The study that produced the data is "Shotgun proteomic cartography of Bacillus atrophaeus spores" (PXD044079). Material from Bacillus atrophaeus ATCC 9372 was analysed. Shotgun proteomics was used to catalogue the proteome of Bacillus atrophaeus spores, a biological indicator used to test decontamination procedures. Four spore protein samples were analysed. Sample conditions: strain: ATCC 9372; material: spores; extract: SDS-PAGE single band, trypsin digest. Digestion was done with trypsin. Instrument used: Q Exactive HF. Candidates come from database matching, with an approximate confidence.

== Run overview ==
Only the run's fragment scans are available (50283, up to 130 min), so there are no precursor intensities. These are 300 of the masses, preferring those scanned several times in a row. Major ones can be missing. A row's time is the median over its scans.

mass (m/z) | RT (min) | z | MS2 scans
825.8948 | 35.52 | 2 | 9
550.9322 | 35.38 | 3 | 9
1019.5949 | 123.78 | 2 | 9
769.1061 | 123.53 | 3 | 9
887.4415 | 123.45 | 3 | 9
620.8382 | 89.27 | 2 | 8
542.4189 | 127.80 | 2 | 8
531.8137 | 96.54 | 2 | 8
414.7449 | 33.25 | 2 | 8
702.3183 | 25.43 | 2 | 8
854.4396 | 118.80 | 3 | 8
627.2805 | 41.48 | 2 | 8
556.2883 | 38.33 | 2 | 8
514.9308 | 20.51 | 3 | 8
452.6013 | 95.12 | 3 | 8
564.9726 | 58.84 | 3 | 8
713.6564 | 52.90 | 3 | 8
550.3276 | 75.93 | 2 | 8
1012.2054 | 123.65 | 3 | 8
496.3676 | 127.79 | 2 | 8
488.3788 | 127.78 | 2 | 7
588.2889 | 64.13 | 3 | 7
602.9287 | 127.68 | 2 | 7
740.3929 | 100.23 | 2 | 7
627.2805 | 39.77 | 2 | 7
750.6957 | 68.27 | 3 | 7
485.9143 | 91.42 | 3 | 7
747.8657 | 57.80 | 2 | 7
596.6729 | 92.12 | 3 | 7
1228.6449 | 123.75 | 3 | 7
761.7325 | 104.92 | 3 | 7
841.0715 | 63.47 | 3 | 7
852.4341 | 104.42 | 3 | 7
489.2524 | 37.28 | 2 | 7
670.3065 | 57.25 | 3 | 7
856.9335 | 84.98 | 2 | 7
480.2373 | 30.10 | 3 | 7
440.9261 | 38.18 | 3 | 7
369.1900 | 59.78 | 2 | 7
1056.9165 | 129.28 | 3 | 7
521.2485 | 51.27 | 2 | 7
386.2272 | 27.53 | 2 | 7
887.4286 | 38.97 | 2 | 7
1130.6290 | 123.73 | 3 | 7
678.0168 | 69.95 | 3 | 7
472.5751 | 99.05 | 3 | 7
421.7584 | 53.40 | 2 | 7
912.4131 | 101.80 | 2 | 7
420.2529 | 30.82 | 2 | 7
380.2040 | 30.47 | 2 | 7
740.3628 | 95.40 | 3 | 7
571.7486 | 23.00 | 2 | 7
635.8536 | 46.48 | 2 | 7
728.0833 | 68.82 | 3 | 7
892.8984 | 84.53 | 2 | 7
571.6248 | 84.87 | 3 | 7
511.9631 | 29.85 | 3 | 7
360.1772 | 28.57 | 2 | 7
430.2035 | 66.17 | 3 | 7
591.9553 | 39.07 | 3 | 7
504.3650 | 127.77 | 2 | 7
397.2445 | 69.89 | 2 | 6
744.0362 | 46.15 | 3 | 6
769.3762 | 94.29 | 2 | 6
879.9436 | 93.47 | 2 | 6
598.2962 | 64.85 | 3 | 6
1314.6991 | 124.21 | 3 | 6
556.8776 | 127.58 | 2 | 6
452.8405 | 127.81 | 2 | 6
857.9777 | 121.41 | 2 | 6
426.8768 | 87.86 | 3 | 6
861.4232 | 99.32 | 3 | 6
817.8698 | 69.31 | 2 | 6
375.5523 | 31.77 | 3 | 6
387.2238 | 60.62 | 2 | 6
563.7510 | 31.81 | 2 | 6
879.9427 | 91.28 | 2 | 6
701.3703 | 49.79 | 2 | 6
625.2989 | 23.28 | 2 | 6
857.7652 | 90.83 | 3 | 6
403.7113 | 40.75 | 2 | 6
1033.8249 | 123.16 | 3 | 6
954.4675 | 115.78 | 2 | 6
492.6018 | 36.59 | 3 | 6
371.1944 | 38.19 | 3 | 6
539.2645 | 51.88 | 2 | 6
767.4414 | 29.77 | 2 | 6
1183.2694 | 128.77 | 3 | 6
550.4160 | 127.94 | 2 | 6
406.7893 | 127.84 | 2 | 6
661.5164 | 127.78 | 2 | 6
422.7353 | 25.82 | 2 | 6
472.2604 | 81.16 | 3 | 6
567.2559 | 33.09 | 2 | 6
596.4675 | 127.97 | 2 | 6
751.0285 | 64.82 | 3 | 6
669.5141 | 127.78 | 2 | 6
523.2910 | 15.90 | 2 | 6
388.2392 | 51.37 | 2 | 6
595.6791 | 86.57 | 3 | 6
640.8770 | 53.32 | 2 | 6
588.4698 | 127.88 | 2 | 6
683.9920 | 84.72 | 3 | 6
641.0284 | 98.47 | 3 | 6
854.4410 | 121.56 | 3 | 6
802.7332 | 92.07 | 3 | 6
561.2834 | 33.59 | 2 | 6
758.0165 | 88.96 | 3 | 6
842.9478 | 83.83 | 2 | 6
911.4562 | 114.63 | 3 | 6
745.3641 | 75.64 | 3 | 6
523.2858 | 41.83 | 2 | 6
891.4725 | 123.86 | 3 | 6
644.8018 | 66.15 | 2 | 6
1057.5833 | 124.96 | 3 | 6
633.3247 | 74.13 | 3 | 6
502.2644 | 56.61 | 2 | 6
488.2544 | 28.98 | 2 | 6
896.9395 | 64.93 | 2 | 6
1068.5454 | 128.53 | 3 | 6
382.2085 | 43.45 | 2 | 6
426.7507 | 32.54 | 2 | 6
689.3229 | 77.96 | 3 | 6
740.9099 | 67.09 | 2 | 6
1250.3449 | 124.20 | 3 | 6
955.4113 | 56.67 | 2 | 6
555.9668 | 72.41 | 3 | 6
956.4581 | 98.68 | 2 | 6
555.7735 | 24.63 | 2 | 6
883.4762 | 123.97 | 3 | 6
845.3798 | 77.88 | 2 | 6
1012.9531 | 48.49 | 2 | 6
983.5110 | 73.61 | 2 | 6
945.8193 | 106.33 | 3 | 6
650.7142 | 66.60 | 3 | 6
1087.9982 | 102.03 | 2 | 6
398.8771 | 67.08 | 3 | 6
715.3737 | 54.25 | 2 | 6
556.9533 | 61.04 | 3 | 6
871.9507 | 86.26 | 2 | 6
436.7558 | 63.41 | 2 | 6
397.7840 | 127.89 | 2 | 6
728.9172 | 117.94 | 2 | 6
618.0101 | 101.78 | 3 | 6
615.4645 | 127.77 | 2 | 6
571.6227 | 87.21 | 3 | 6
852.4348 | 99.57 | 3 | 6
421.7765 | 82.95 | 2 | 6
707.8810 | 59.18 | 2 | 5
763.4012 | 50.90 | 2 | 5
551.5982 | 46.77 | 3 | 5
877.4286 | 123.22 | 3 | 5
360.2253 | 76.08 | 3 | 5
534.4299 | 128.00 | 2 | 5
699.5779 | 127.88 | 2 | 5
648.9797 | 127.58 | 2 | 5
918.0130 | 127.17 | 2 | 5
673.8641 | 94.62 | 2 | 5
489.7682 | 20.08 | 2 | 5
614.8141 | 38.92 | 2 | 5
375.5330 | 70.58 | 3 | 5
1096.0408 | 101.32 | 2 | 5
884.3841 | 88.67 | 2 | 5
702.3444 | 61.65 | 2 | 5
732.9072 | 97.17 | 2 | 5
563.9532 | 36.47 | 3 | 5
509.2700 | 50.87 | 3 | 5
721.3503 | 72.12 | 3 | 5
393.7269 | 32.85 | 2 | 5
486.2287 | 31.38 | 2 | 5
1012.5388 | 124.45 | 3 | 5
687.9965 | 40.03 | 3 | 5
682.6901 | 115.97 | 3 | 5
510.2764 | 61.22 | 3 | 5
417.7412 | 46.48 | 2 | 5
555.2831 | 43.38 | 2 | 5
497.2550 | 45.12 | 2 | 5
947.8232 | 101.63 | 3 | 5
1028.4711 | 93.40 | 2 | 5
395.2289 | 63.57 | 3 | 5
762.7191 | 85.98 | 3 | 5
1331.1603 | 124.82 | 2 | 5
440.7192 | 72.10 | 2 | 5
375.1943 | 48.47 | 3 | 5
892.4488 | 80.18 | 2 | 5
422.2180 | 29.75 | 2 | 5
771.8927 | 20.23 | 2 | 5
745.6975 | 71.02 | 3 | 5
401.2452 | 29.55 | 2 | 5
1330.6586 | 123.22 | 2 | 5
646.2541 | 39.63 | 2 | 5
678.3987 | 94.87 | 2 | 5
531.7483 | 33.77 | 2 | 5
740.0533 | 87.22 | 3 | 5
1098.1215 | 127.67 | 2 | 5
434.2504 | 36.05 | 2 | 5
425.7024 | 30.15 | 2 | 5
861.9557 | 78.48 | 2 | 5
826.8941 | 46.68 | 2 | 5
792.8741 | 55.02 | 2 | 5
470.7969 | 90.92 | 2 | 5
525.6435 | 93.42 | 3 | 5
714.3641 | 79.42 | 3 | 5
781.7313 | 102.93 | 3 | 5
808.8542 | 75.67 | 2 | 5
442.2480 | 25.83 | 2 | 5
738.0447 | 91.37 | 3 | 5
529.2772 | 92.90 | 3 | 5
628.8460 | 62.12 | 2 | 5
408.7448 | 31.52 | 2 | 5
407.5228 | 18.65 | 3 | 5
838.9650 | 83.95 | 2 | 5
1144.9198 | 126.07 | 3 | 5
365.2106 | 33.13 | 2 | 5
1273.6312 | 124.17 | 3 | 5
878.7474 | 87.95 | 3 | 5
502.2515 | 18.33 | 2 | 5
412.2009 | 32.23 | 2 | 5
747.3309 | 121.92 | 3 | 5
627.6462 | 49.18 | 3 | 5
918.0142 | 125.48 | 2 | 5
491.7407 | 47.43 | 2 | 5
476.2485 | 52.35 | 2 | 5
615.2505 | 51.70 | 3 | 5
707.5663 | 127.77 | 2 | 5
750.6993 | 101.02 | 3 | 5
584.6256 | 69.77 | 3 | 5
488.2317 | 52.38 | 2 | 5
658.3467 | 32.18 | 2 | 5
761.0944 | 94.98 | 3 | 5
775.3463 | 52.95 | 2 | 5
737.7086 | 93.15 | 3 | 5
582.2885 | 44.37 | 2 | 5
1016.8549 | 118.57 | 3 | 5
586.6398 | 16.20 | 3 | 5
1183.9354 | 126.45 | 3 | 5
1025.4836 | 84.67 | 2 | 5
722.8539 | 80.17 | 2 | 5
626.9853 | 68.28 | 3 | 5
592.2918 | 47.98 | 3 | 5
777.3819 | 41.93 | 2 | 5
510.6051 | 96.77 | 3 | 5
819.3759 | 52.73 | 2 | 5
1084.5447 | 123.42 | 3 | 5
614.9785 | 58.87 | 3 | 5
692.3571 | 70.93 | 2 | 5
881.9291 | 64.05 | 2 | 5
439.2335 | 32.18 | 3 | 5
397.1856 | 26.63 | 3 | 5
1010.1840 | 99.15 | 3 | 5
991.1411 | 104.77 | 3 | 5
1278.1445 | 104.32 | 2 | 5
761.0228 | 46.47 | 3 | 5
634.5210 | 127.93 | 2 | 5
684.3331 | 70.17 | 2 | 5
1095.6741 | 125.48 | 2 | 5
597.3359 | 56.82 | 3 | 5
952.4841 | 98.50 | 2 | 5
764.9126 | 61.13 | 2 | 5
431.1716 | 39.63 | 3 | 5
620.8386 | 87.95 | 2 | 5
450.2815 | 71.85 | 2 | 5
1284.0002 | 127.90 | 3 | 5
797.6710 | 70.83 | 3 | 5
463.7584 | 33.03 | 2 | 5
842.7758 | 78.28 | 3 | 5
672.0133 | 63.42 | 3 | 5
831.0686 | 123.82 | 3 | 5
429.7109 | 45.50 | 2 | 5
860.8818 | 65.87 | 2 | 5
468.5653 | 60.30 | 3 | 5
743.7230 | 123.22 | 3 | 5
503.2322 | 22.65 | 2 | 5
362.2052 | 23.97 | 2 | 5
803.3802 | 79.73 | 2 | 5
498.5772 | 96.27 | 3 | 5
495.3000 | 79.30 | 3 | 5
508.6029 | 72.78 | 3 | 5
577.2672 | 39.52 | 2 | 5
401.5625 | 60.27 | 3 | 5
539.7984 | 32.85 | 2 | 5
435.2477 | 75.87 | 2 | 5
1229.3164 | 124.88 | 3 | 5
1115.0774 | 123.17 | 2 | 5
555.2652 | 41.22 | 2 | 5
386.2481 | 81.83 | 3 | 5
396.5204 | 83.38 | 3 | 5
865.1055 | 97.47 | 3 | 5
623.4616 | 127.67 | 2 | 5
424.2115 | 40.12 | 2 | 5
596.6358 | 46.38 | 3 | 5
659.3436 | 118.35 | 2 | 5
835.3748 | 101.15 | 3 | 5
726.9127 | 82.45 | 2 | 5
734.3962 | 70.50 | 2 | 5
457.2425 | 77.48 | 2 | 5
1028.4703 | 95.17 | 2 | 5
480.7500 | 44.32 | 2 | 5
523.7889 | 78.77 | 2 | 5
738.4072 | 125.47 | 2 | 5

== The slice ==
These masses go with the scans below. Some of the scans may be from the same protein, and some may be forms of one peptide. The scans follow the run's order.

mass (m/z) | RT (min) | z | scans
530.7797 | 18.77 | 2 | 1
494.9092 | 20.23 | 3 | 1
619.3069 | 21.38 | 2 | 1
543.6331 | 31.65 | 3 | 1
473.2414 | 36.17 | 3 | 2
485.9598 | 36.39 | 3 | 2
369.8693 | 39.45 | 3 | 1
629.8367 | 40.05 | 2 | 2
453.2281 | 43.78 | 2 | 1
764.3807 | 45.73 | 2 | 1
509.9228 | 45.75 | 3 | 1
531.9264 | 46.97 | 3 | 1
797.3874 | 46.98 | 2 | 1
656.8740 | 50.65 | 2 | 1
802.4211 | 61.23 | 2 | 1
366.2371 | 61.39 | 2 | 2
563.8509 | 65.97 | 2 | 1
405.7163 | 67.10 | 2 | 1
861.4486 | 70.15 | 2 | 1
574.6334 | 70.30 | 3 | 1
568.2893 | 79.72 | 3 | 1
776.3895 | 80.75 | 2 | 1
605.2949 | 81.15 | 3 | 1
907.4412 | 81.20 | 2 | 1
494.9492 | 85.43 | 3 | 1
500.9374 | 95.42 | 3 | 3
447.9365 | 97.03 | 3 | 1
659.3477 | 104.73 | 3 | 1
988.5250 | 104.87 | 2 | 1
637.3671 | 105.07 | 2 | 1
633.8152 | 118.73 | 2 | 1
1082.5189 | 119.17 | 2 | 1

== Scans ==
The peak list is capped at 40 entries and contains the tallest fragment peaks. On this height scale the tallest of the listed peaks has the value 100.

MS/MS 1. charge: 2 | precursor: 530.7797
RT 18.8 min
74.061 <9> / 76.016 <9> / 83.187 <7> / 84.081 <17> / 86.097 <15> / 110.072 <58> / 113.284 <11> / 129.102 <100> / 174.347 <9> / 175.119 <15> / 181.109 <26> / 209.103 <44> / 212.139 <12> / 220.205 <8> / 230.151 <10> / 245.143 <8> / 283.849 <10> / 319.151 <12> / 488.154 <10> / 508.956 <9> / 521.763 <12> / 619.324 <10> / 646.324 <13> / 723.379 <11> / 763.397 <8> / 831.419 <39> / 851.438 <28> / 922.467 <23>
Ion assignments: 619.324 = y5; 831.419 = y7 +PD; 230.151 = b2 +TK; 129.102 = y1-H2O; 212.139 = b2-H2O; 74.061 = a1; 84.081 = Imm-K-NH3; 86.097 = Imm-L/I
Assignment: TKPDLTEEK
Confidence: fairly confident
Source protein: Putative NAD(P)H nitroreductase (BATR1942_01805, A0ABN3Z857)

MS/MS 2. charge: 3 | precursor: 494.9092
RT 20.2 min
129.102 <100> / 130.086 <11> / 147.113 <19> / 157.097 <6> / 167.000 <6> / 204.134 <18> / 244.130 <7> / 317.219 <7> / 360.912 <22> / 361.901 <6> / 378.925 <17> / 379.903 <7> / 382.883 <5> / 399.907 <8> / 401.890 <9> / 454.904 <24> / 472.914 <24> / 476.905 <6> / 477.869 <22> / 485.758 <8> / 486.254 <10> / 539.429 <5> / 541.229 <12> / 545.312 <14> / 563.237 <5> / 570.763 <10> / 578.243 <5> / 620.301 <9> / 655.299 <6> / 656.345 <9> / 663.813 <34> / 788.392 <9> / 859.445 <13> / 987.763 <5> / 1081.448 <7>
Ion assignments: 147.113 = y1 +K; 570.763 = y9^2+; 620.301 = y10^2+ +V; 663.813 = y11^2+ +S; 157.097 = b2 +GV; 244.130 = b3 +S; 130.086 = y1-NH3; 655.299 = y11-NH3^2+; 129.102 = a2
Assignment: GVSVHRDDC(+57.02)PNVK
Confidence: fairly confident
Source protein: GTP pyrophosphokinase (BATR1942_11530, A0ABM5LZJ3)

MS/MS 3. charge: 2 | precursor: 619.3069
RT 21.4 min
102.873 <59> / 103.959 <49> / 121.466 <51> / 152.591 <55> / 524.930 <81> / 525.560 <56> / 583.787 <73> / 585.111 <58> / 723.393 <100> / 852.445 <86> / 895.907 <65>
Ion assignments: 723.393 = y6; 852.445 = y7 +E; 583.787 = y10^2+ +ANE
Assignment: AANEEATFEKK
Confidence: fairly confident
Source protein: GTP pyrophosphokinase (BATR1942_11530, A0ABM5LZJ3)

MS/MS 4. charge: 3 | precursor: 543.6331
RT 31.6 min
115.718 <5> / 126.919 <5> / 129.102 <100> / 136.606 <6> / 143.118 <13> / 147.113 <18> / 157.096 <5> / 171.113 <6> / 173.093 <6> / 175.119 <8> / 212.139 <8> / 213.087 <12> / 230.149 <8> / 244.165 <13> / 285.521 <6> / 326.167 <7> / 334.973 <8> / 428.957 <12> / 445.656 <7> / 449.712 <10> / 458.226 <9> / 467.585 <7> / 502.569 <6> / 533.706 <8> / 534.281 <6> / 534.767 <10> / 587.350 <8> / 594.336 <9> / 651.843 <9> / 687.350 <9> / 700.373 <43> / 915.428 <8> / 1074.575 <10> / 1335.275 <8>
Ion assignments: 147.113 = y1 +K; 587.350 = y5; 1074.575 = y9; 594.336 = y10^2+ +L; 651.843 = y11^2+ +D; 700.373 = y12^2+ +P; 230.149 = b2 +TK; 129.102 = y1-H2O; 212.139 = b2-H2O
Assignment: TKPDLTEEKVQNVK
Confidence: fairly confident
Source protein: Putative NAD(P)H nitroreductase (BATR1942_01805, A0ABN3Z857)

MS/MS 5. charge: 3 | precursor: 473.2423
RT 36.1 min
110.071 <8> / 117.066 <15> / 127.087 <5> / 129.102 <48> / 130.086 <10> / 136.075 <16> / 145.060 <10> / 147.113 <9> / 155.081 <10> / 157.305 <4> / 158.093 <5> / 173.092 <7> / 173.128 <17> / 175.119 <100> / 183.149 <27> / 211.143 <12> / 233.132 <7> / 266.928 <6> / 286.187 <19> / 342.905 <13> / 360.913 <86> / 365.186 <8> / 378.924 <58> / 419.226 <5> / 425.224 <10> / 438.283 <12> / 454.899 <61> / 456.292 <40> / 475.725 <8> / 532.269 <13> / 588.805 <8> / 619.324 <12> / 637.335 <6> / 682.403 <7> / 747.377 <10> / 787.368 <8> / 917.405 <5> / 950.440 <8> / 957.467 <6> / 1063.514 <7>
Ion assignments: 147.113 = y1 +K; 787.368 = y6; 950.440 = y7 +Y; 475.725 = y7^2+; 1063.514 = y8 +L; 532.269 = y8^2+; 588.805 = y9^2+ +I; 637.335 = y10^2+ +P; 425.224 = y10^3+; 145.060 = b2 +SG; 129.102 = y1-H2O; 130.086 = y1-NH3; 117.066 = a2; 110.071 = Imm-H; 136.075 = Imm-Y
Assignment: SGPILYDKEMHK
Confidence: confident
Source protein: Putative NAD(P)H nitroreductase (BATR1942_01805, A0ABN3Z857)

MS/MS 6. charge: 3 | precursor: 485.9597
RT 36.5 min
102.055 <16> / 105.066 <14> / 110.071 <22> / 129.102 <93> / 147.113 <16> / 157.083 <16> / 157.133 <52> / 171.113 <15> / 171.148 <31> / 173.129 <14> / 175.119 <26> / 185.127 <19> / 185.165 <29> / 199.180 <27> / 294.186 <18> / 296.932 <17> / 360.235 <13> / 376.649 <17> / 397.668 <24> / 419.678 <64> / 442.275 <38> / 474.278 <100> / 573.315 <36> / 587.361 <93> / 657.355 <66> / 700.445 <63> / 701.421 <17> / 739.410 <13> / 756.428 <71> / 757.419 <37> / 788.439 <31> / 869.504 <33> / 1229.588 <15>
Ion assignments: 175.119 = y1 +R; 360.235 = y3 +GK; 474.278 = y4 +N; 587.361 = y5 +I; 294.186 = y5^2+; 700.445 = y6 +L; 657.355 = b6; 756.428 = b7 +V; 869.504 = b8 +L; 102.055 = Imm-E
Assignment: KLQGTEVLINGKR
Confidence: confident
Source protein: Alanine racemase (BATR1942_21060, A0ABN3ZN09)

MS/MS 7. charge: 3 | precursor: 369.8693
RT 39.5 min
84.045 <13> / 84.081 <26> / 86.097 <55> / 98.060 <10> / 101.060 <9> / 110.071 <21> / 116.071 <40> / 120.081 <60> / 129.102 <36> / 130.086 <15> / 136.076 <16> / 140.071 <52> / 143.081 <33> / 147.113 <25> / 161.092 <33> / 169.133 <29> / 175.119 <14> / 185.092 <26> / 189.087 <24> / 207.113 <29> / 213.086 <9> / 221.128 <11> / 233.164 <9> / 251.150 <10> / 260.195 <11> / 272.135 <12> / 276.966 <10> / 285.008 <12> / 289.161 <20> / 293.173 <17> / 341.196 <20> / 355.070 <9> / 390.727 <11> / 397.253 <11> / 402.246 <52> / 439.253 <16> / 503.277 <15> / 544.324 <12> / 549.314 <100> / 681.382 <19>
Ion assignments: 147.113 = y1 +K; 260.195 = y2 +L; 397.253 = y3 +H; 544.324 = y4 +F; 681.382 = y5 +H; 341.196 = y5^2+; 390.727 = y6^2+ +V; 439.253 = y7^2+ +P; 293.173 = y7^3+; 129.102 = y1-H2O; 130.086 = y1-NH3; 213.086 = b2-H2O; 84.045 = Imm-E-H2O; 84.081 = Imm-K-NH3; 86.097 = Imm-L/I; 110.071 = Imm-H; 120.081 = Imm-F
Assignment: ETPVHFHLK
Confidence: confident
Source protein: Alanine racemase (BATR1942_21060, A0ABN3ZN09)

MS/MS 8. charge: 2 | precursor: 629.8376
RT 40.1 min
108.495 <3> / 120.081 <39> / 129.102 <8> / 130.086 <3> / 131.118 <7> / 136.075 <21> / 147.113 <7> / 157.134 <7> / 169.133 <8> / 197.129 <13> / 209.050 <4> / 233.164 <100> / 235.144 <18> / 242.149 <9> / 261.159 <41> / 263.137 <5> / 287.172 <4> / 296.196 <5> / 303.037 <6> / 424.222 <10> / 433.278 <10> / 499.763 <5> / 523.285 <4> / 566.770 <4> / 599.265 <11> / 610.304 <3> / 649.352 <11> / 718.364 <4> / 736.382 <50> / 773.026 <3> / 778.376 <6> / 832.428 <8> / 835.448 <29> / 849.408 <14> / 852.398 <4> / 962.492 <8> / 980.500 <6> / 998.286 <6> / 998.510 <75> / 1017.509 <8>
Ion assignments: 147.113 = y1 +K; 433.278 = y4 +TGK; 649.352 = y6 +SE; 736.382 = y7 +S; 835.448 = y8 +V; 998.510 = y9 +Y; 499.763 = y9^2+; 261.159 = b2 +FI; 424.222 = b3 +Y; 523.285 = b4 +V; 129.102 = y1-H2O; 130.086 = y1-NH3; 718.364 = y7-H2O; 980.500 = y9-H2O; 233.164 = a2; 235.144 = YV-CO internal; 263.137 = YV internal; 287.172 = TGK internal; 120.081 = Imm-F; 136.075 = Imm-Y
Assignment: FIYVSSETGKK
Confidence: confident
Source protein: Putative NAD(P)H nitroreductase (BATR1942_01805, A0ABN3Z857)

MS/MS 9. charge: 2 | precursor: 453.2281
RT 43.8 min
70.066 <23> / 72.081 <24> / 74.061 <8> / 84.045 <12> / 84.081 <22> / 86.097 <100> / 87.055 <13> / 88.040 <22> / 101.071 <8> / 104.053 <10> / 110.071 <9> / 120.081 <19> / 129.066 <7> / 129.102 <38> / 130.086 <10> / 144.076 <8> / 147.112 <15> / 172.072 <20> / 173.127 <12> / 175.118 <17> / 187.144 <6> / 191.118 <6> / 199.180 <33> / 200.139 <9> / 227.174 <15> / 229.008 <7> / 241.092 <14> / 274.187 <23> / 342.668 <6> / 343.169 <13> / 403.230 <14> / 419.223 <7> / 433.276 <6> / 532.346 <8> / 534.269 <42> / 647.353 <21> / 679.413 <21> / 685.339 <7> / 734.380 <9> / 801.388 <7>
Ion assignments: 175.118 = y1 +R; 274.187 = y2 +V; 403.230 = y3 +E; 534.269 = y4 +M; 647.353 = y5 +I; 734.380 = y6 +S; 172.072 = b2 +NG; 241.092 = b3-H2O; 87.055 = a1; 144.076 = a2; 72.081 = Imm-V; 84.045 = Imm-E-H2O; 86.097 = Imm-L/I; 104.053 = Imm-M
Assignment: NGSIMEVR
Confidence: confident
Source protein: Alanine racemase (BATR1942_21060, A0ABN3ZN09)

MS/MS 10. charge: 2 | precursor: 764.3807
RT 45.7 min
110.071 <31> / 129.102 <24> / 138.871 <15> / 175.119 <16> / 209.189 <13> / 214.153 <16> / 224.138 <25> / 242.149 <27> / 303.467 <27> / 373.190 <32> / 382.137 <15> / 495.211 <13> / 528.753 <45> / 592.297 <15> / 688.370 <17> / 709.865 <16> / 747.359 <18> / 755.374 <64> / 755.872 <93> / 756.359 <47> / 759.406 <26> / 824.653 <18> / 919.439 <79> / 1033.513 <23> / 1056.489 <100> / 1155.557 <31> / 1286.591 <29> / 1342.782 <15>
Ion assignments: 175.119 = y1 +R; 688.370 = y7; 759.406 = y8 +A; 919.439 = y9 +C(+57.02); 1056.489 = y10 +H; 528.753 = y10^2+; 1155.557 = y11 +V; 1286.591 = y12 +M; 242.149 = b2 +QL; 373.190 = b3 +M; 224.138 = b2-H2O; 592.297 = b5-NH3; 214.153 = a2; 755.374 = precursor-H2O^2+; 755.872 = precursor-NH3^2+; 110.071 = Imm-H
Assignment: QLMVHC(+57.02)ANSAAGLR
Confidence: confident
Source protein: Alanine racemase (BATR1942_21060, A0ABN3ZN09)

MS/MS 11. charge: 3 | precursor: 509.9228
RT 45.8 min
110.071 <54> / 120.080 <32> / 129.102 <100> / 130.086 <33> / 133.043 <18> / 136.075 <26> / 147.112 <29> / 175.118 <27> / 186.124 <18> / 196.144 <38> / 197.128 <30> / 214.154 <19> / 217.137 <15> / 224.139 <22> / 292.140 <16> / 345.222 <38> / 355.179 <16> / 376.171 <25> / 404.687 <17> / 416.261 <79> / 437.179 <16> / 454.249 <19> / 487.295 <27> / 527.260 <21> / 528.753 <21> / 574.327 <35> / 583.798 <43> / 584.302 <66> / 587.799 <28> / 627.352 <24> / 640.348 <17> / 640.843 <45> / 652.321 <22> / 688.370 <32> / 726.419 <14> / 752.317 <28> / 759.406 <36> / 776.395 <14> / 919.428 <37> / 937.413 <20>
Same neutral mass as scan 10, at another charge and at about the same time. Recurring here: scan 10's y1, y7, y8, y9 and y10^2+.
Ion assignments: 175.118 = y1 +R; 345.222 = y3 +GL; 416.261 = y4 +A; 487.295 = y5 +A; 574.327 = y6 +S; 688.370 = y7 +N; 759.406 = y8 +A; 919.428 = y9 +C(+57.02); 528.753 = y10^2+ +H; 224.139 = b2-H2O; 355.179 = b3-H2O; 454.249 = b4-H2O; 752.317 = b6-NH3; 376.171 = b6-H2O^2+; 214.154 = a2; 110.071 = Imm-H; 133.043 = Imm-C(cam)
Assignment: QLMVHC(+57.02)ANSAAGLR
Confidence: confident
Source protein: Alanine racemase (BATR1942_21060, A0ABN3ZN09)

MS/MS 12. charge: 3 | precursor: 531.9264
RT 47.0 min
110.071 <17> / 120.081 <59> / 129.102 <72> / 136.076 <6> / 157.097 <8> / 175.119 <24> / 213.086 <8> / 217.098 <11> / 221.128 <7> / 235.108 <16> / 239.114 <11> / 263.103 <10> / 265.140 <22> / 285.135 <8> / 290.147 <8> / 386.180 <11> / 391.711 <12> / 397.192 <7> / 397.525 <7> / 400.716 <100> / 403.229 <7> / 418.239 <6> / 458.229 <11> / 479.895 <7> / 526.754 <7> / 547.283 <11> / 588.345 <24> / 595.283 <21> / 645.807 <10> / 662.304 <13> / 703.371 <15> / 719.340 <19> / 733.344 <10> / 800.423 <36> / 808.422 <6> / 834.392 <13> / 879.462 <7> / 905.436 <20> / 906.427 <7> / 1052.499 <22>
Ion assignments: 175.119 = y1 +R; 290.147 = y2 +D; 418.239 = y3 +K; 547.283 = y4 +E; 662.304 = y5 +D; 733.344 = y6 +A; 834.392 = y7 +T; 905.436 = y8 +A; 1052.499 = y9 +F; 526.754 = y9^2+; 595.283 = y10^2+ +H; 645.807 = y11^2+ +T; 719.340 = y12^2+ +F; 479.895 = y12^3+; 157.097 = b2 +GV; 265.140 = y4-H2O^2+; 129.102 = a2; 239.114 = TH internal; 285.135 = HF internal; 386.180 = FTH internal; 110.071 = Imm-H; 120.081 = Imm-F
Assignment: GVFTHFATADEKDR
Confidence: confident
Source protein: Alanine racemase (BATR1942_21060, A0ABN3ZN09)

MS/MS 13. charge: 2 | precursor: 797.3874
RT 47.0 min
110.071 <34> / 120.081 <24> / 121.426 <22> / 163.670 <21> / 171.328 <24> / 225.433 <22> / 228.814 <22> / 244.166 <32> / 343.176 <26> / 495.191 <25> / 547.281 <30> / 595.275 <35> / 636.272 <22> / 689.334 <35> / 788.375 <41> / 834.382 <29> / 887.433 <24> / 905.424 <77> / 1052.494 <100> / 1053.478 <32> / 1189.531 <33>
Same neutral mass as scan 12, at another charge and at about the same time. The peaks in common include that scan's y4, y7, y8, y9 and y10^2+.
Ion assignments: 547.281 = y4; 834.382 = y7 +TAD; 905.424 = y8 +A; 1052.494 = y9 +F; 1189.531 = y10 +H; 595.275 = y10^2+; 689.334 = b6; 887.433 = y8-H2O; 788.375 = precursor-H2O^2+; 110.071 = Imm-H; 120.081 = Imm-F
Assignment: GVFTHFATADEKDR
Confidence: fairly confident
Source protein: Alanine racemase (BATR1942_21060, A0ABN3ZN09)

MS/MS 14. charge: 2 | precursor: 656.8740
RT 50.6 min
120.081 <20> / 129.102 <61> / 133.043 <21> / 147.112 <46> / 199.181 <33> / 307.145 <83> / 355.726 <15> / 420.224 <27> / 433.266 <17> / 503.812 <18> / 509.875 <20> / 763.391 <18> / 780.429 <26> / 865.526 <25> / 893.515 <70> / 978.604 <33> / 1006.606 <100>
Ion assignments: 147.112 = y1 +K; 307.145 = y2 +C(+57.02); 420.224 = y3 +L; 780.429 = b7; 893.515 = b8 +L; 1006.606 = b9 +L; 503.812 = b9^2+; 129.102 = y1-H2O; 199.181 = a2; 865.526 = a8; 978.604 = a9; 133.043 = Imm-C(cam)
Assignment: ILERNPGLLC(+57.02)K
Confidence: fairly confident
Source protein: Alanine racemase (BATR1942_21060, A0ABN3ZN09)

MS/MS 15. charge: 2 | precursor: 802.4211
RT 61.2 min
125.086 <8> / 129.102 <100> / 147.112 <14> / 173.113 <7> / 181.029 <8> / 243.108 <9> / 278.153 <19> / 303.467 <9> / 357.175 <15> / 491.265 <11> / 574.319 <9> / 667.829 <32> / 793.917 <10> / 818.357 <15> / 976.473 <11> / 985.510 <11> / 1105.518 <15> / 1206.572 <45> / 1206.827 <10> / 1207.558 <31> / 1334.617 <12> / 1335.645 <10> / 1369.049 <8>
Ion assignments: 147.112 = y1 +K; 278.153 = y2 +M; 491.265 = y4 +NV; 976.473 = y8; 1105.518 = y9 +E; 1206.572 = y10 +T; 667.829 = y11^2+ +K; 985.510 = b9; 129.102 = y1-H2O; 793.917 = precursor-NH3^2+; 243.108 = QN internal; 357.175 = EVQ internal
Assignment: LGVKTEEEVQNVMK
Confidence: confident
Source protein: Alanine racemase (BATR1942_21060, A0ABN3ZN09)

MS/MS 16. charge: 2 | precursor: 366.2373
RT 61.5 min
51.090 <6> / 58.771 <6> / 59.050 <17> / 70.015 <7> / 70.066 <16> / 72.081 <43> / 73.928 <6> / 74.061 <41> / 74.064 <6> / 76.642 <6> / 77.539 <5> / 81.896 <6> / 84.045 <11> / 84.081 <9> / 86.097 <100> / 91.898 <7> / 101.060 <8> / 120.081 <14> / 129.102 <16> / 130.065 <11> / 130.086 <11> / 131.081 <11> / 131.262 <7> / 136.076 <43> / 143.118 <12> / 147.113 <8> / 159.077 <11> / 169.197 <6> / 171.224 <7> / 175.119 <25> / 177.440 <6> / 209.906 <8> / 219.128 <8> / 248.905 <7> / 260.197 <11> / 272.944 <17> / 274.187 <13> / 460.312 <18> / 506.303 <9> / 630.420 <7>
Ion assignments: 147.113 = y1 +K; 260.197 = y2 +I; 460.312 = y4 +SL; 630.420 = y6 +GL; 159.077 = b2 +TG; 129.102 = y1-H2O; 130.086 = y1-NH3; 74.061 = a1; 131.081 = a2; 84.081 = Imm-K-NH3; 86.097 = Imm-L/I
Assignment: TGLSLIK
Confidence: confident
Source protein: DUF1343 domain-containing protein (BATR1942_19465, A0ABM5M3P3)

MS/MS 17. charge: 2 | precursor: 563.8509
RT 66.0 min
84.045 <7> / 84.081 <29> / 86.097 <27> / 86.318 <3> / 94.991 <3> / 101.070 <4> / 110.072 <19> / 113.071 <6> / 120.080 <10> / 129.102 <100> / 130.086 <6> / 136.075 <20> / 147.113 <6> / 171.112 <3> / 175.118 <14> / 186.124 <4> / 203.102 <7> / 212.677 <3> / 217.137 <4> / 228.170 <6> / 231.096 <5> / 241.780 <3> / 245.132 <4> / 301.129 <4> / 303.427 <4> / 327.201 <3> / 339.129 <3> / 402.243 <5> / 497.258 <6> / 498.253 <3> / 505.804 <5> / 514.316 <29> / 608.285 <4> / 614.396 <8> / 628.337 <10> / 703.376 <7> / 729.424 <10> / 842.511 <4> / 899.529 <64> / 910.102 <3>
Ion assignments: 175.118 = y1 +R; 614.396 = y5; 729.424 = y6 +D; 842.511 = y7 +I; 899.529 = y8 +G; 514.316 = y9^2+ +K; 228.170 = b2 +VK; 505.804 = y9-NH3^2+; 84.081 = Imm-K-NH3; 86.097 = Imm-L/I
Assignment: VKGIDNLLVR
Confidence: confident
Source protein: GTP pyrophosphokinase (BATR1942_11530, A0ABM5LZJ3)

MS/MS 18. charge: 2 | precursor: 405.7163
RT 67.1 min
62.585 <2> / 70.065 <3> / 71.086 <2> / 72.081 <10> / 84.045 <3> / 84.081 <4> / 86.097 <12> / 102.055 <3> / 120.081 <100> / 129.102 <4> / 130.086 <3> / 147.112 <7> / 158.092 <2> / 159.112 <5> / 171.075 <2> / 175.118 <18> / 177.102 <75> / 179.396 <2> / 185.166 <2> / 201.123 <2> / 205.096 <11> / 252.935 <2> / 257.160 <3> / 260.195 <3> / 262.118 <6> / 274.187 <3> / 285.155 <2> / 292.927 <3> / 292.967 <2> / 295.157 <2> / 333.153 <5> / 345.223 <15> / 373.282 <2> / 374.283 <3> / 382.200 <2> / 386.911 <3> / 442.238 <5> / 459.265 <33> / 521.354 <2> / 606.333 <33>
Ion assignments: 175.118 = y1 +R; 274.187 = y2 +V; 345.223 = y3 +A; 459.265 = y4 +N; 606.333 = y5 +F; 205.096 = b2 +GF; 158.092 = y1-NH3; 257.160 = y2-NH3; 442.238 = y4-NH3; 295.157 = y5-NH3^2+; 177.102 = a2; 262.118 = FN internal; 285.155 = NAV internal; 333.153 = FNA internal; 72.081 = Imm-V; 120.081 = Imm-F
Assignment: GFFNAVR
Confidence: confident
Source protein: Alanine racemase (BATR1942_21060, A0ABN3ZN09)

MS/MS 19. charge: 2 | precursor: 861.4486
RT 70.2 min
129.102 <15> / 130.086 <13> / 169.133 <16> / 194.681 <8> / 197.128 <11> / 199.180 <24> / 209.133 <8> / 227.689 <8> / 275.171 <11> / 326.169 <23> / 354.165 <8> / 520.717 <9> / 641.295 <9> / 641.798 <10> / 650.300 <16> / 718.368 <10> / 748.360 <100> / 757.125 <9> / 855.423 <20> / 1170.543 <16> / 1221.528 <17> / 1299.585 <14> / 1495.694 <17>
Ion assignments: 275.171 = y2 +QK; 718.368 = y6; 855.423 = y7 +H; 1170.543 = y9 +WE; 1299.585 = y10 +E; 650.300 = y10^2+; 1495.694 = y12 +PV; 748.360 = y12^2+; 129.102 = y1-H2O; 130.086 = y1-NH3; 641.295 = y10-H2O^2+; 641.798 = y10-NH3^2+; 199.180 = a2; 169.133 = PV-CO internal; 197.128 = PV internal; 326.169 = PVE internal
Assignment: LIPVEWEHESQVQK
Confidence: fairly confident
Source protein: GTP pyrophosphokinase (BATR1942_11530, A0ABM5LZJ3)

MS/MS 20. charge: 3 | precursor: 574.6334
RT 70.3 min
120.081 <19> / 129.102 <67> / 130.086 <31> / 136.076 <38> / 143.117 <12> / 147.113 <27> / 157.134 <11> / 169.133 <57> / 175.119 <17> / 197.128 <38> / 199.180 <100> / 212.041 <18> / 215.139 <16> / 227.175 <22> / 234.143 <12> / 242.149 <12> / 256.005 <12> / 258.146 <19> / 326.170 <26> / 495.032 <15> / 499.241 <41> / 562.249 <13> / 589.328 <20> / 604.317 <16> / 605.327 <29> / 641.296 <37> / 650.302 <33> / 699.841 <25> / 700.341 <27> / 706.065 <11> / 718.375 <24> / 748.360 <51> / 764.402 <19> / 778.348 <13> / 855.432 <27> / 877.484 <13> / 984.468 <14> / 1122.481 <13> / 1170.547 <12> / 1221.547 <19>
Same neutral mass as scan 19, at another charge and at about the same time. Recurring here: scan 19's y6, y7, y9, y10^2+ and y12^2+.
Ion assignments: 147.113 = y1 +K; 589.328 = y5; 718.375 = y6 +E; 855.432 = y7 +H; 984.468 = y8 +E; 1170.547 = y9 +W; 650.302 = y10^2+ +E; 699.841 = y11^2+ +V; 748.360 = y12^2+ +P; 499.241 = y12^3+; 227.175 = b2 +LI; 129.102 = y1-H2O; 130.086 = y1-NH3; 258.146 = y2-NH3; 641.296 = y10-H2O^2+; 199.180 = a2; 169.133 = PV-CO internal; 197.128 = PV internal; 326.170 = PVE internal; 778.348 = PVEWEH internal; 700.341 = y11^2+ M+1
Assignment: LIPVEWEHESQVQK
Confidence: confident
Source protein: GTP pyrophosphokinase (BATR1942_11530, A0ABM5LZJ3)

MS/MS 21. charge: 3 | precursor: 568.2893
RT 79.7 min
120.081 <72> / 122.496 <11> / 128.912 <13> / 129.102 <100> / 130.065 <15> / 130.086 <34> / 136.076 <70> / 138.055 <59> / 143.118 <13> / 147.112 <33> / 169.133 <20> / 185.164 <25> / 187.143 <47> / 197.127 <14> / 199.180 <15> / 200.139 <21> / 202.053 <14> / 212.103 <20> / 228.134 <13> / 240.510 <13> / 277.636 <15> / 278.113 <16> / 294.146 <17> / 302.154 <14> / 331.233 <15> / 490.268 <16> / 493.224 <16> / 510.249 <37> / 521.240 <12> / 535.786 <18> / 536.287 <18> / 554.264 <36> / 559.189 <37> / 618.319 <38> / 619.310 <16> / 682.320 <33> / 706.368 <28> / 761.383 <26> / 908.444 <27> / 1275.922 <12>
Ion assignments: 147.112 = y1 +K; 294.146 = y2 +M(+15.99); 554.264 = y4 +PY; 277.636 = y4^2+; 682.320 = y6 +GA; 761.383 = b7; 908.444 = b8 +F; 129.102 = y1-H2O; 130.086 = y1-NH3; 618.319 = y6-CH4SO; 521.240 = PFEF internal; 120.081 = Imm-F; 136.076 = Imm-Y
Assignment: GTTKPFEFIGAPYM(+15.99)K
Confidence: fairly confident
Source protein: DUF1343 domain-containing protein (BATR1942_19465, A0ABM5M3P3)

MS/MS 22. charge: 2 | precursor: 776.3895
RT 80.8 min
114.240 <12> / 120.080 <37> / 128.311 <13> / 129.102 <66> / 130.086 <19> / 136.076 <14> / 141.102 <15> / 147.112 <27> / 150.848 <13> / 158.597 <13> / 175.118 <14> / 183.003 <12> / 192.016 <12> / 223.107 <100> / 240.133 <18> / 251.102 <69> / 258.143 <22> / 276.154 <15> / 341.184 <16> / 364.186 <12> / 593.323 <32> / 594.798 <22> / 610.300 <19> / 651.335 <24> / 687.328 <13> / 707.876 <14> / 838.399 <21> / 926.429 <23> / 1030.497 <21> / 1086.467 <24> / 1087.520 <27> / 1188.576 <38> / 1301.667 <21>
Ion assignments: 147.112 = y1 +K; 276.154 = y2 +E; 593.323 = y5 +AFV; 1087.520 = y9; 1188.576 = y10 +T; 594.798 = y10^2+; 1301.667 = y11 +L; 651.335 = y11^2+; 251.102 = b2 +SY; 364.186 = b3 +L; 1030.497 = b9; 129.102 = y1-H2O; 130.086 = y1-NH3; 258.143 = y2-H2O; 223.107 = a2; 120.080 = Imm-F; 136.076 = Imm-Y
Assignment: SYLTDEHIAFVEK
Confidence: confident
Source protein: GTP pyrophosphokinase (BATR1942_11530, A0ABM5LZJ3)

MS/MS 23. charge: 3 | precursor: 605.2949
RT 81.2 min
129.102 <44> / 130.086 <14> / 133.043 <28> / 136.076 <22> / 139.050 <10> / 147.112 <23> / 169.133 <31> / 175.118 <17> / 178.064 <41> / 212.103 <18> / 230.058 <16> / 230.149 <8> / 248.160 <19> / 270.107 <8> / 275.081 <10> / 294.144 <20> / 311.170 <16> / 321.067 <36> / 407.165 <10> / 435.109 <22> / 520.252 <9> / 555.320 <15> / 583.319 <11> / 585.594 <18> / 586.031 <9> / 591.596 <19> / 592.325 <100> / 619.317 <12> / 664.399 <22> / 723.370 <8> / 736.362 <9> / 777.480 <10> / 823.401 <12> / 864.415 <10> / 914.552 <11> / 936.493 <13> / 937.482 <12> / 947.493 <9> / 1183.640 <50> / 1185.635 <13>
Ion assignments: 147.112 = y1 +K; 248.160 = y2 +T; 664.399 = y6; 777.480 = y7 +I; 914.552 = y8 +H; 1183.640 = y11 +PGD; 592.325 = y11^2+; 321.067 = b2 +C(+57.02)C(+57.02); 435.109 = b3 +N; 129.102 = y1-H2O; 130.086 = y1-NH3; 230.149 = y2-H2O; 583.319 = y11-H2O^2+; 133.043 = a1; 212.103 = NP internal; 270.107 = PGD internal; 275.081 = C(+57.02)N internal; 311.170 = NPV internal; 407.165 = PGDH internal; 520.252 = PGDHI internal; 619.317 = PGDHIV internal
Assignment: C(+57.02)C(+57.02)NPVPGDHIVGFITK
Confidence: confident
Source protein: GTP pyrophosphokinase (BATR1942_11530, A0ABM5LZJ3)

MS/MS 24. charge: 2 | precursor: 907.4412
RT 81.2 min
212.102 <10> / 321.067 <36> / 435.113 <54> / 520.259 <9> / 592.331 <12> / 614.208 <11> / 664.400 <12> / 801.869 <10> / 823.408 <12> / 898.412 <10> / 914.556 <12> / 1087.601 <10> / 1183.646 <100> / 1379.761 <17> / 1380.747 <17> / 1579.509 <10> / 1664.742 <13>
The same neutral mass as scan 23, in a different charge state and at about the same time. The peaks in common include scan 23's b2, b3, y6, y8, y11 and y11^2+.
Ion assignments: 664.400 = y6; 914.556 = y8 +HI; 1183.646 = y11 +PGD; 592.331 = y11^2+; 1379.761 = y13 +PV; 321.067 = b2 +C(+57.02)C(+57.02); 435.113 = b3 +N; 614.208 = b5-NH3; 212.102 = NP internal
Assignment: C(+57.02)C(+57.02)NPVPGDHIVGFITK
Confidence: fairly confident
Source protein: GTP pyrophosphokinase (BATR1942_11530, A0ABM5LZJ3)

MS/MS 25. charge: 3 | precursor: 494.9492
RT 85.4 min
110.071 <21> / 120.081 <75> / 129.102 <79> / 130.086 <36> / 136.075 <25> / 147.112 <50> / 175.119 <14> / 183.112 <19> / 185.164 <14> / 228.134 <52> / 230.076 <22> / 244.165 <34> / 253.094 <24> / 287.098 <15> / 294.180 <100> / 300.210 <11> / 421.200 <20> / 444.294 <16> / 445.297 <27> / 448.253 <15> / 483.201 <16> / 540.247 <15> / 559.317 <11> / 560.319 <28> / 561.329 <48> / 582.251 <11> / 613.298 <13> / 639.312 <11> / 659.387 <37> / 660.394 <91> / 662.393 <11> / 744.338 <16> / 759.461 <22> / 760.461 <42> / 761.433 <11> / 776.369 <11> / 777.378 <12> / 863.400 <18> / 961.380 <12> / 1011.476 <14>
Ion assignments: 147.112 = y1 +K; 244.165 = y2 +P; 448.253 = y4 +GF; 561.329 = y5 +L; 253.094 = b2 +DH; 582.251 = b5 +TID; 129.102 = y1-H2O; 130.086 = y1-NH3; 110.071 = Imm-H; 120.081 = Imm-F
Assignment: DHTIDKIVLGFPK
Confidence: confident
Source protein: Putative pre-16S rRNA nuclease (BATR1942_11410, A0ABM5LZA0)
Further peaks fit a co-eluting peptide: INDGAFSHVMDFK (3+, m/z 494.23): 228.134 = b2; 294.180 = y2; 540.247 = y4; 639.312 = y5; 776.369 = y6; 863.400 = y7

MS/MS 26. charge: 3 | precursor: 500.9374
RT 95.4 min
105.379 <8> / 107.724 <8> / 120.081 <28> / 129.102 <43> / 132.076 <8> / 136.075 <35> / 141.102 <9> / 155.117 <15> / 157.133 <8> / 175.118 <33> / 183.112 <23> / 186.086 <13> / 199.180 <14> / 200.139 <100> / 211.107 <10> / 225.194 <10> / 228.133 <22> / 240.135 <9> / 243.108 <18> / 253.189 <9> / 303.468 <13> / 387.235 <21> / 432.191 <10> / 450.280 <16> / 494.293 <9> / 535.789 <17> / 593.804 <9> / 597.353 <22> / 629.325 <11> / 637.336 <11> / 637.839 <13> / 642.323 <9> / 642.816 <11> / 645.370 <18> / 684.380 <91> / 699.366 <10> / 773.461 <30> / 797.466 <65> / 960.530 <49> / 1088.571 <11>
Ion assignments: 175.118 = y1 +R; 450.280 = y3 +FK; 597.353 = y4 +F; 684.380 = y5 +S; 797.466 = y6 +I; 960.530 = y7 +Y; 637.336 = y10^2+ +ANQ; 228.133 = b2 +NL; 535.789 = y8-H2O^2+; 211.107 = b2-NH3; 200.139 = a2; 186.086 = AN internal; 243.108 = NQ internal; 120.081 = Imm-F; 136.075 = Imm-Y; 637.839 = y10^2+ M+1
Assignment: NLANQYISFFKR
Confidence: confident
Source protein: Putative NAD(P)H nitroreductase (BATR1942_01805, A0ABN3Z857)

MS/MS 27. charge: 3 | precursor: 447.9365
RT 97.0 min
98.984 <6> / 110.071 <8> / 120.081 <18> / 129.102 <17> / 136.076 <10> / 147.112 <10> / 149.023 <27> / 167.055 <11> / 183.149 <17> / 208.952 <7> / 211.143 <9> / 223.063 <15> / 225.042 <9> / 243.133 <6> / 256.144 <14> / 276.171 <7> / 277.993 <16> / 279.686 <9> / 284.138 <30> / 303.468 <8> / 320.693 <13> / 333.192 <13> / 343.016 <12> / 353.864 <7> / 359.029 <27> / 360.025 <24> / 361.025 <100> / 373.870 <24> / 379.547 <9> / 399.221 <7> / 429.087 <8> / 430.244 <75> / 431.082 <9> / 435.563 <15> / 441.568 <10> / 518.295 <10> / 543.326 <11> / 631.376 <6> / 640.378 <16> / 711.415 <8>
Ion assignments: 147.112 = y1 +K; 333.192 = y2 +W; 430.244 = y3 +P; 543.326 = y4 +L; 640.378 = y5 +P; 320.693 = y5^2+; 711.415 = y6 +A; 276.171 = b2 +FK; 518.295 = b4 +EL; 631.376 = b5 +I; 129.102 = y1-H2O; 120.081 = Imm-F
Assignment: FKELIAPLPWK
Confidence: confident
Source protein: Alanine racemase (BATR1942_21060, A0ABN3ZN09)

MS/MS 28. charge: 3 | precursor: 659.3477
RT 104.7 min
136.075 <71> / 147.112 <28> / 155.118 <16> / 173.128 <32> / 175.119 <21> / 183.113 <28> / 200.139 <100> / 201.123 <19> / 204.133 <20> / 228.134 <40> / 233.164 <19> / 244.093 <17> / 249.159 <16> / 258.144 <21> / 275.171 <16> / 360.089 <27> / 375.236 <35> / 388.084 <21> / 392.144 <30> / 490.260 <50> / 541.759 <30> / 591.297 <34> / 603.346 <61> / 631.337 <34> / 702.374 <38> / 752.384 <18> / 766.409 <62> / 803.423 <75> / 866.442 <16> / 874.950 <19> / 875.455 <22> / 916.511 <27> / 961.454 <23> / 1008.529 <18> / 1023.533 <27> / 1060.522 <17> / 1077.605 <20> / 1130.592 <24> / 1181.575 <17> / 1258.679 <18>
Ion assignments: 147.112 = y1 +K; 275.171 = y2 +Q; 631.337 = y5 +ENI; 702.374 = y6 +A; 803.423 = y7 +T; 916.511 = y8 +L; 1130.592 = y10 +DV; 1258.679 = y11 +K; 874.950 = y15^2+; 228.134 = b2 +NL; 961.454 = b8; 1060.522 = b9 +V; 258.144 = y2-NH3; 866.442 = y15-NH3^2+; 200.139 = a2; 244.093 = EN internal; 392.144 = DFE internal; 875.455 = y15^2+ M+1
Assignment: NLDFEVKDVLTAENIQK
Confidence: confident
Source protein: GTP pyrophosphokinase (BATR1942_11530, A0ABM5LZJ3)

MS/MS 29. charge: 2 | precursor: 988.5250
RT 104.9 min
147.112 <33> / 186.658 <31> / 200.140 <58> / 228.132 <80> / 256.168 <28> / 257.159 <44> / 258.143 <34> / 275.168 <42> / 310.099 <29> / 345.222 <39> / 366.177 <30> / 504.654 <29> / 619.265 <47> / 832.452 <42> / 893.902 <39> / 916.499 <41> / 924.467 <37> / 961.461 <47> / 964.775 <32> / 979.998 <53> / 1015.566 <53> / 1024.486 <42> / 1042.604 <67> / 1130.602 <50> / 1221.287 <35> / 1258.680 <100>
The same neutral mass as scan 28, in a different charge state and at about the same time. The peaks in common include scan 28's b2, b8, y1, y2, y8, y10 and y11.
Ion assignments: 147.112 = y1 +K; 275.168 = y2 +Q; 916.499 = y8; 1015.566 = y9 +V; 1130.602 = y10 +D; 1258.680 = y11 +K; 228.132 = b2 +NL; 619.265 = b5 +DFE; 961.461 = b8 +VKD; 257.159 = y2-H2O; 258.143 = y2-NH3; 200.140 = a2; 979.998 = precursor-NH3^2+
Assignment: NLDFEVKDVLTAENIQK
Confidence: confident
Source protein: GTP pyrophosphokinase (BATR1942_11530, A0ABM5LZJ3)

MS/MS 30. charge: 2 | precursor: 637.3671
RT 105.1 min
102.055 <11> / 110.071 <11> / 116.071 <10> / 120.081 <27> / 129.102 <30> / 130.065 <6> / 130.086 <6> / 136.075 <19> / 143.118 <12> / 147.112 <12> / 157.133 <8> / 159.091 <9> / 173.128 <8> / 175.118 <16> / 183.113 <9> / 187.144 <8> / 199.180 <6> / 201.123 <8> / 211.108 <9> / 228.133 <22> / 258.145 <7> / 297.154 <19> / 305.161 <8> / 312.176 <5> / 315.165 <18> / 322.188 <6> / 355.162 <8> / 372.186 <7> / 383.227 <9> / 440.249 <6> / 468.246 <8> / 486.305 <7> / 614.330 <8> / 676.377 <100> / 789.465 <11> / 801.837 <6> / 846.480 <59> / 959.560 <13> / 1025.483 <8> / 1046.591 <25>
Ion assignments: 175.118 = y1 +R; 322.188 = y2 +F; 676.377 = y6; 789.465 = y7 +L; 846.480 = y8 +G; 959.560 = y9 +L; 1046.591 = y10 +S; 228.133 = b2 +LN; 315.165 = b3 +S; 305.161 = y2-NH3; 211.108 = b2-NH3; 297.154 = b3-H2O; 468.246 = b5-NH3; 173.128 = SL-CO internal; 183.113 = SL-H2O internal; 201.123 = SL internal; 258.145 = SLG internal; 372.186 = NSLG internal; 120.081 = Imm-F
Assignment: LNSLGLPGVTFR
Confidence: confident
Source protein: DUF1343 domain-containing protein (BATR1942_19465, A0ABM5M3P3)

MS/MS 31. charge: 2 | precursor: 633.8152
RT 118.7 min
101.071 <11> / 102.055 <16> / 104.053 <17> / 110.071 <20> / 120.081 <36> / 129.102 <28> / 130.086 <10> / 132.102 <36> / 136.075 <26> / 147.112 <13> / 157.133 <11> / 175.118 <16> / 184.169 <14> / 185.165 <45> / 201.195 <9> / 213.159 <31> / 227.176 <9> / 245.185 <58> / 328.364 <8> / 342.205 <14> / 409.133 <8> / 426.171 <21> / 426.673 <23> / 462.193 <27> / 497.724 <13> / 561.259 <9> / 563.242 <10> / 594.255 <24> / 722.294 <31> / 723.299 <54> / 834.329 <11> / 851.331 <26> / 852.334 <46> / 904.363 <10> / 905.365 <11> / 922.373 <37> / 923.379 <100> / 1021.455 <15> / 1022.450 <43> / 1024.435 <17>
Ion assignments: no assignments
Assignment: unidentified

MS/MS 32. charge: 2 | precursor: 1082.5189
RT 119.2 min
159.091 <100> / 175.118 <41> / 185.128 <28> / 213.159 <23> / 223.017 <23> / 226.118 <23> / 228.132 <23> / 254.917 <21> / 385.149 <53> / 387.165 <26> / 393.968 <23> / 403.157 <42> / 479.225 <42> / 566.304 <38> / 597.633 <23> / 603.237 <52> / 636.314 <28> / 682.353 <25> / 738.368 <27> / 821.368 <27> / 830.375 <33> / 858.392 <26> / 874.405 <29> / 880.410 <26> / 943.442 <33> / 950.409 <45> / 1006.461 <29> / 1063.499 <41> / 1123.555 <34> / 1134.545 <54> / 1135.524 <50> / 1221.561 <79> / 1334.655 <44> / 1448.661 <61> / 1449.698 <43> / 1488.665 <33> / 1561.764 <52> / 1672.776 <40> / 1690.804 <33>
Ion assignments: 479.225 = y4; 821.368 = y7 +ENV; 950.409 = y8 +E; 1063.499 = y9 +I; 1134.545 = y10 +A; 1221.561 = y11 +S; 1334.655 = y12 +L; 1448.661 = y13 +N; 1561.764 = y14 +I; 1690.804 = y15 +E; 403.157 = b3 +DTW; 603.237 = b5 +AE; 830.375 = b7 +IN; 943.442 = b8 +L; 1672.776 = y15-H2O; 385.149 = b3-H2O; 185.128 = AI internal; 228.132 = IN internal; 387.165 = WAE internal; 159.091 = Imm-W
Assignment: DTWAEINLSAIEENVSNMK
Confidence: confident
Source protein: Alanine racemase (BATR1942_21060, A0ABN3ZN09)

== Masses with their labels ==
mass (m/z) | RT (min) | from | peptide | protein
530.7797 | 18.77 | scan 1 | TKPDLTEEK | Putative NAD(P)H nitroreductase (A0ABN3Z857)
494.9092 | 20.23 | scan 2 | GVSVHRDDC(+57.02)PNVK | GTP pyrophosphokinase (A0ABM5LZJ3)
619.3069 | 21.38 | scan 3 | AANEEATFEKK | GTP pyrophosphokinase (A0ABM5LZJ3)
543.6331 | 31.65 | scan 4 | TKPDLTEEKVQNVK | Putative NAD(P)H nitroreductase (A0ABN3Z857)
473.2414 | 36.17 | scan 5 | SGPILYDKEMHK | Putative NAD(P)H nitroreductase (A0ABN3Z857)
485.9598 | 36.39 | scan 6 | KLQGTEVLINGKR | Alanine racemase (A0ABN3ZN09)
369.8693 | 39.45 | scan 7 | ETPVHFHLK | Alanine racemase (A0ABN3ZN09)
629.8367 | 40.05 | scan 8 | FIYVSSETGKK | Putative NAD(P)H nitroreductase (A0ABN3Z857)
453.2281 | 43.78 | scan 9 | NGSIMEVR | Alanine racemase (A0ABN3ZN09)
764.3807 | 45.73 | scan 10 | QLMVHC(+57.02)ANSAAGLR | Alanine racemase (A0ABN3ZN09)
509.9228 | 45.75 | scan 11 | QLMVHC(+57.02)ANSAAGLR | Alanine racemase (A0ABN3ZN09)
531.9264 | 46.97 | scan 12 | GVFTHFATADEKDR | Alanine racemase (A0ABN3ZN09)
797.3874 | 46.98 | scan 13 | GVFTHFATADEKDR | Alanine racemase (A0ABN3ZN09)
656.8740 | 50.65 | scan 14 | ILERNPGLLC(+57.02)K | Alanine racemase (A0ABN3ZN09)
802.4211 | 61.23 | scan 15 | LGVKTEEEVQNVMK | Alanine racemase (A0ABN3ZN09)
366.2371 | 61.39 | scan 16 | TGLSLIK | DUF1343 domain-containing protein (A0ABM5M3P3)
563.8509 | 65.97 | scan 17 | VKGIDNLLVR | GTP pyrophosphokinase (A0ABM5LZJ3)
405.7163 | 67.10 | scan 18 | GFFNAVR | Alanine racemase (A0ABN3ZN09)
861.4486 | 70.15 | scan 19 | LIPVEWEHESQVQK | GTP pyrophosphokinase (A0ABM5LZJ3)
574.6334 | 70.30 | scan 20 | LIPVEWEHESQVQK | GTP pyrophosphokinase (A0ABM5LZJ3)
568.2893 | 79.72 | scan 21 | GTTKPFEFIGAPYM(+15.99)K | DUF1343 domain-containing protein (A0ABM5M3P3)
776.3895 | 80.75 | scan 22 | SYLTDEHIAFVEK | GTP pyrophosphokinase (A0ABM5LZJ3)
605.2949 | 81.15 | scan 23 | C(+57.02)C(+57.02)NPVPGDHIVGFITK | GTP pyrophosphokinase (A0ABM5LZJ3)
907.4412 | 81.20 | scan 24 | C(+57.02)C(+57.02)NPVPGDHIVGFITK | GTP pyrophosphokinase (A0ABM5LZJ3)
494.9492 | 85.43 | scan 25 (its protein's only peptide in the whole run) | DHTIDKIVLGFPK | Putative pre-16S rRNA nuclease (A0ABM5LZA0) (rests on one peptide)
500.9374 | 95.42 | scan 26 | NLANQYISFFKR | Putative NAD(P)H nitroreductase (A0ABN3Z857)
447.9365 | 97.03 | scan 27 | FKELIAPLPWK | Alanine racemase (A0ABN3ZN09)
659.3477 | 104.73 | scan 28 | NLDFEVKDVLTAENIQK | GTP pyrophosphokinase (A0ABM5LZJ3)
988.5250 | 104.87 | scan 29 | NLDFEVKDVLTAENIQK | GTP pyrophosphokinase (A0ABM5LZJ3)
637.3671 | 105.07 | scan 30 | LNSLGLPGVTFR | DUF1343 domain-containing protein (A0ABM5M3P3)
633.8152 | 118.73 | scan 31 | unknown | -
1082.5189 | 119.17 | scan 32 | DTWAEINLSAIEENVSNMK | Alanine racemase (A0ABN3ZN09)

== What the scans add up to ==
- Scans 1, 4, 5, 8 and 26: 5 peptides of Putative NAD(P)H nitroreductase (BATR1942_01805, A0ABN3Z857). These scans cover residues 57-93 and 145-156 of its 194 residues.
- Scans 2, 3, 17, 19, 20, 22, 23, 24, 28 and 29: 7 peptides of GTP pyrophosphokinase (BATR1942_11530, A0ABM5LZJ3). These scans cover residues 18-30, 351-361, 503-519, 589-598, 602-617, 620-632 and 640-653 of its 734 residues.
- Scans 6, 7, 9, 10, 11, 12, 13, 14, 15, 18, 27 and 32: 10 peptides of Alanine racemase (BATR1942_21060, A0ABN3ZN09). These scans cover residues 9-27, 122-130, 138-176, 186-210, 214-220, 292-304 and 372-379 of its 389 residues.
- Scans 16, 21 and 30: 3 peptides of DUF1343 domain-containing protein (BATR1942_19465, A0ABM5M3P3). These scans cover residues 280-294, 302-313 and 347-353 of its 414 residues.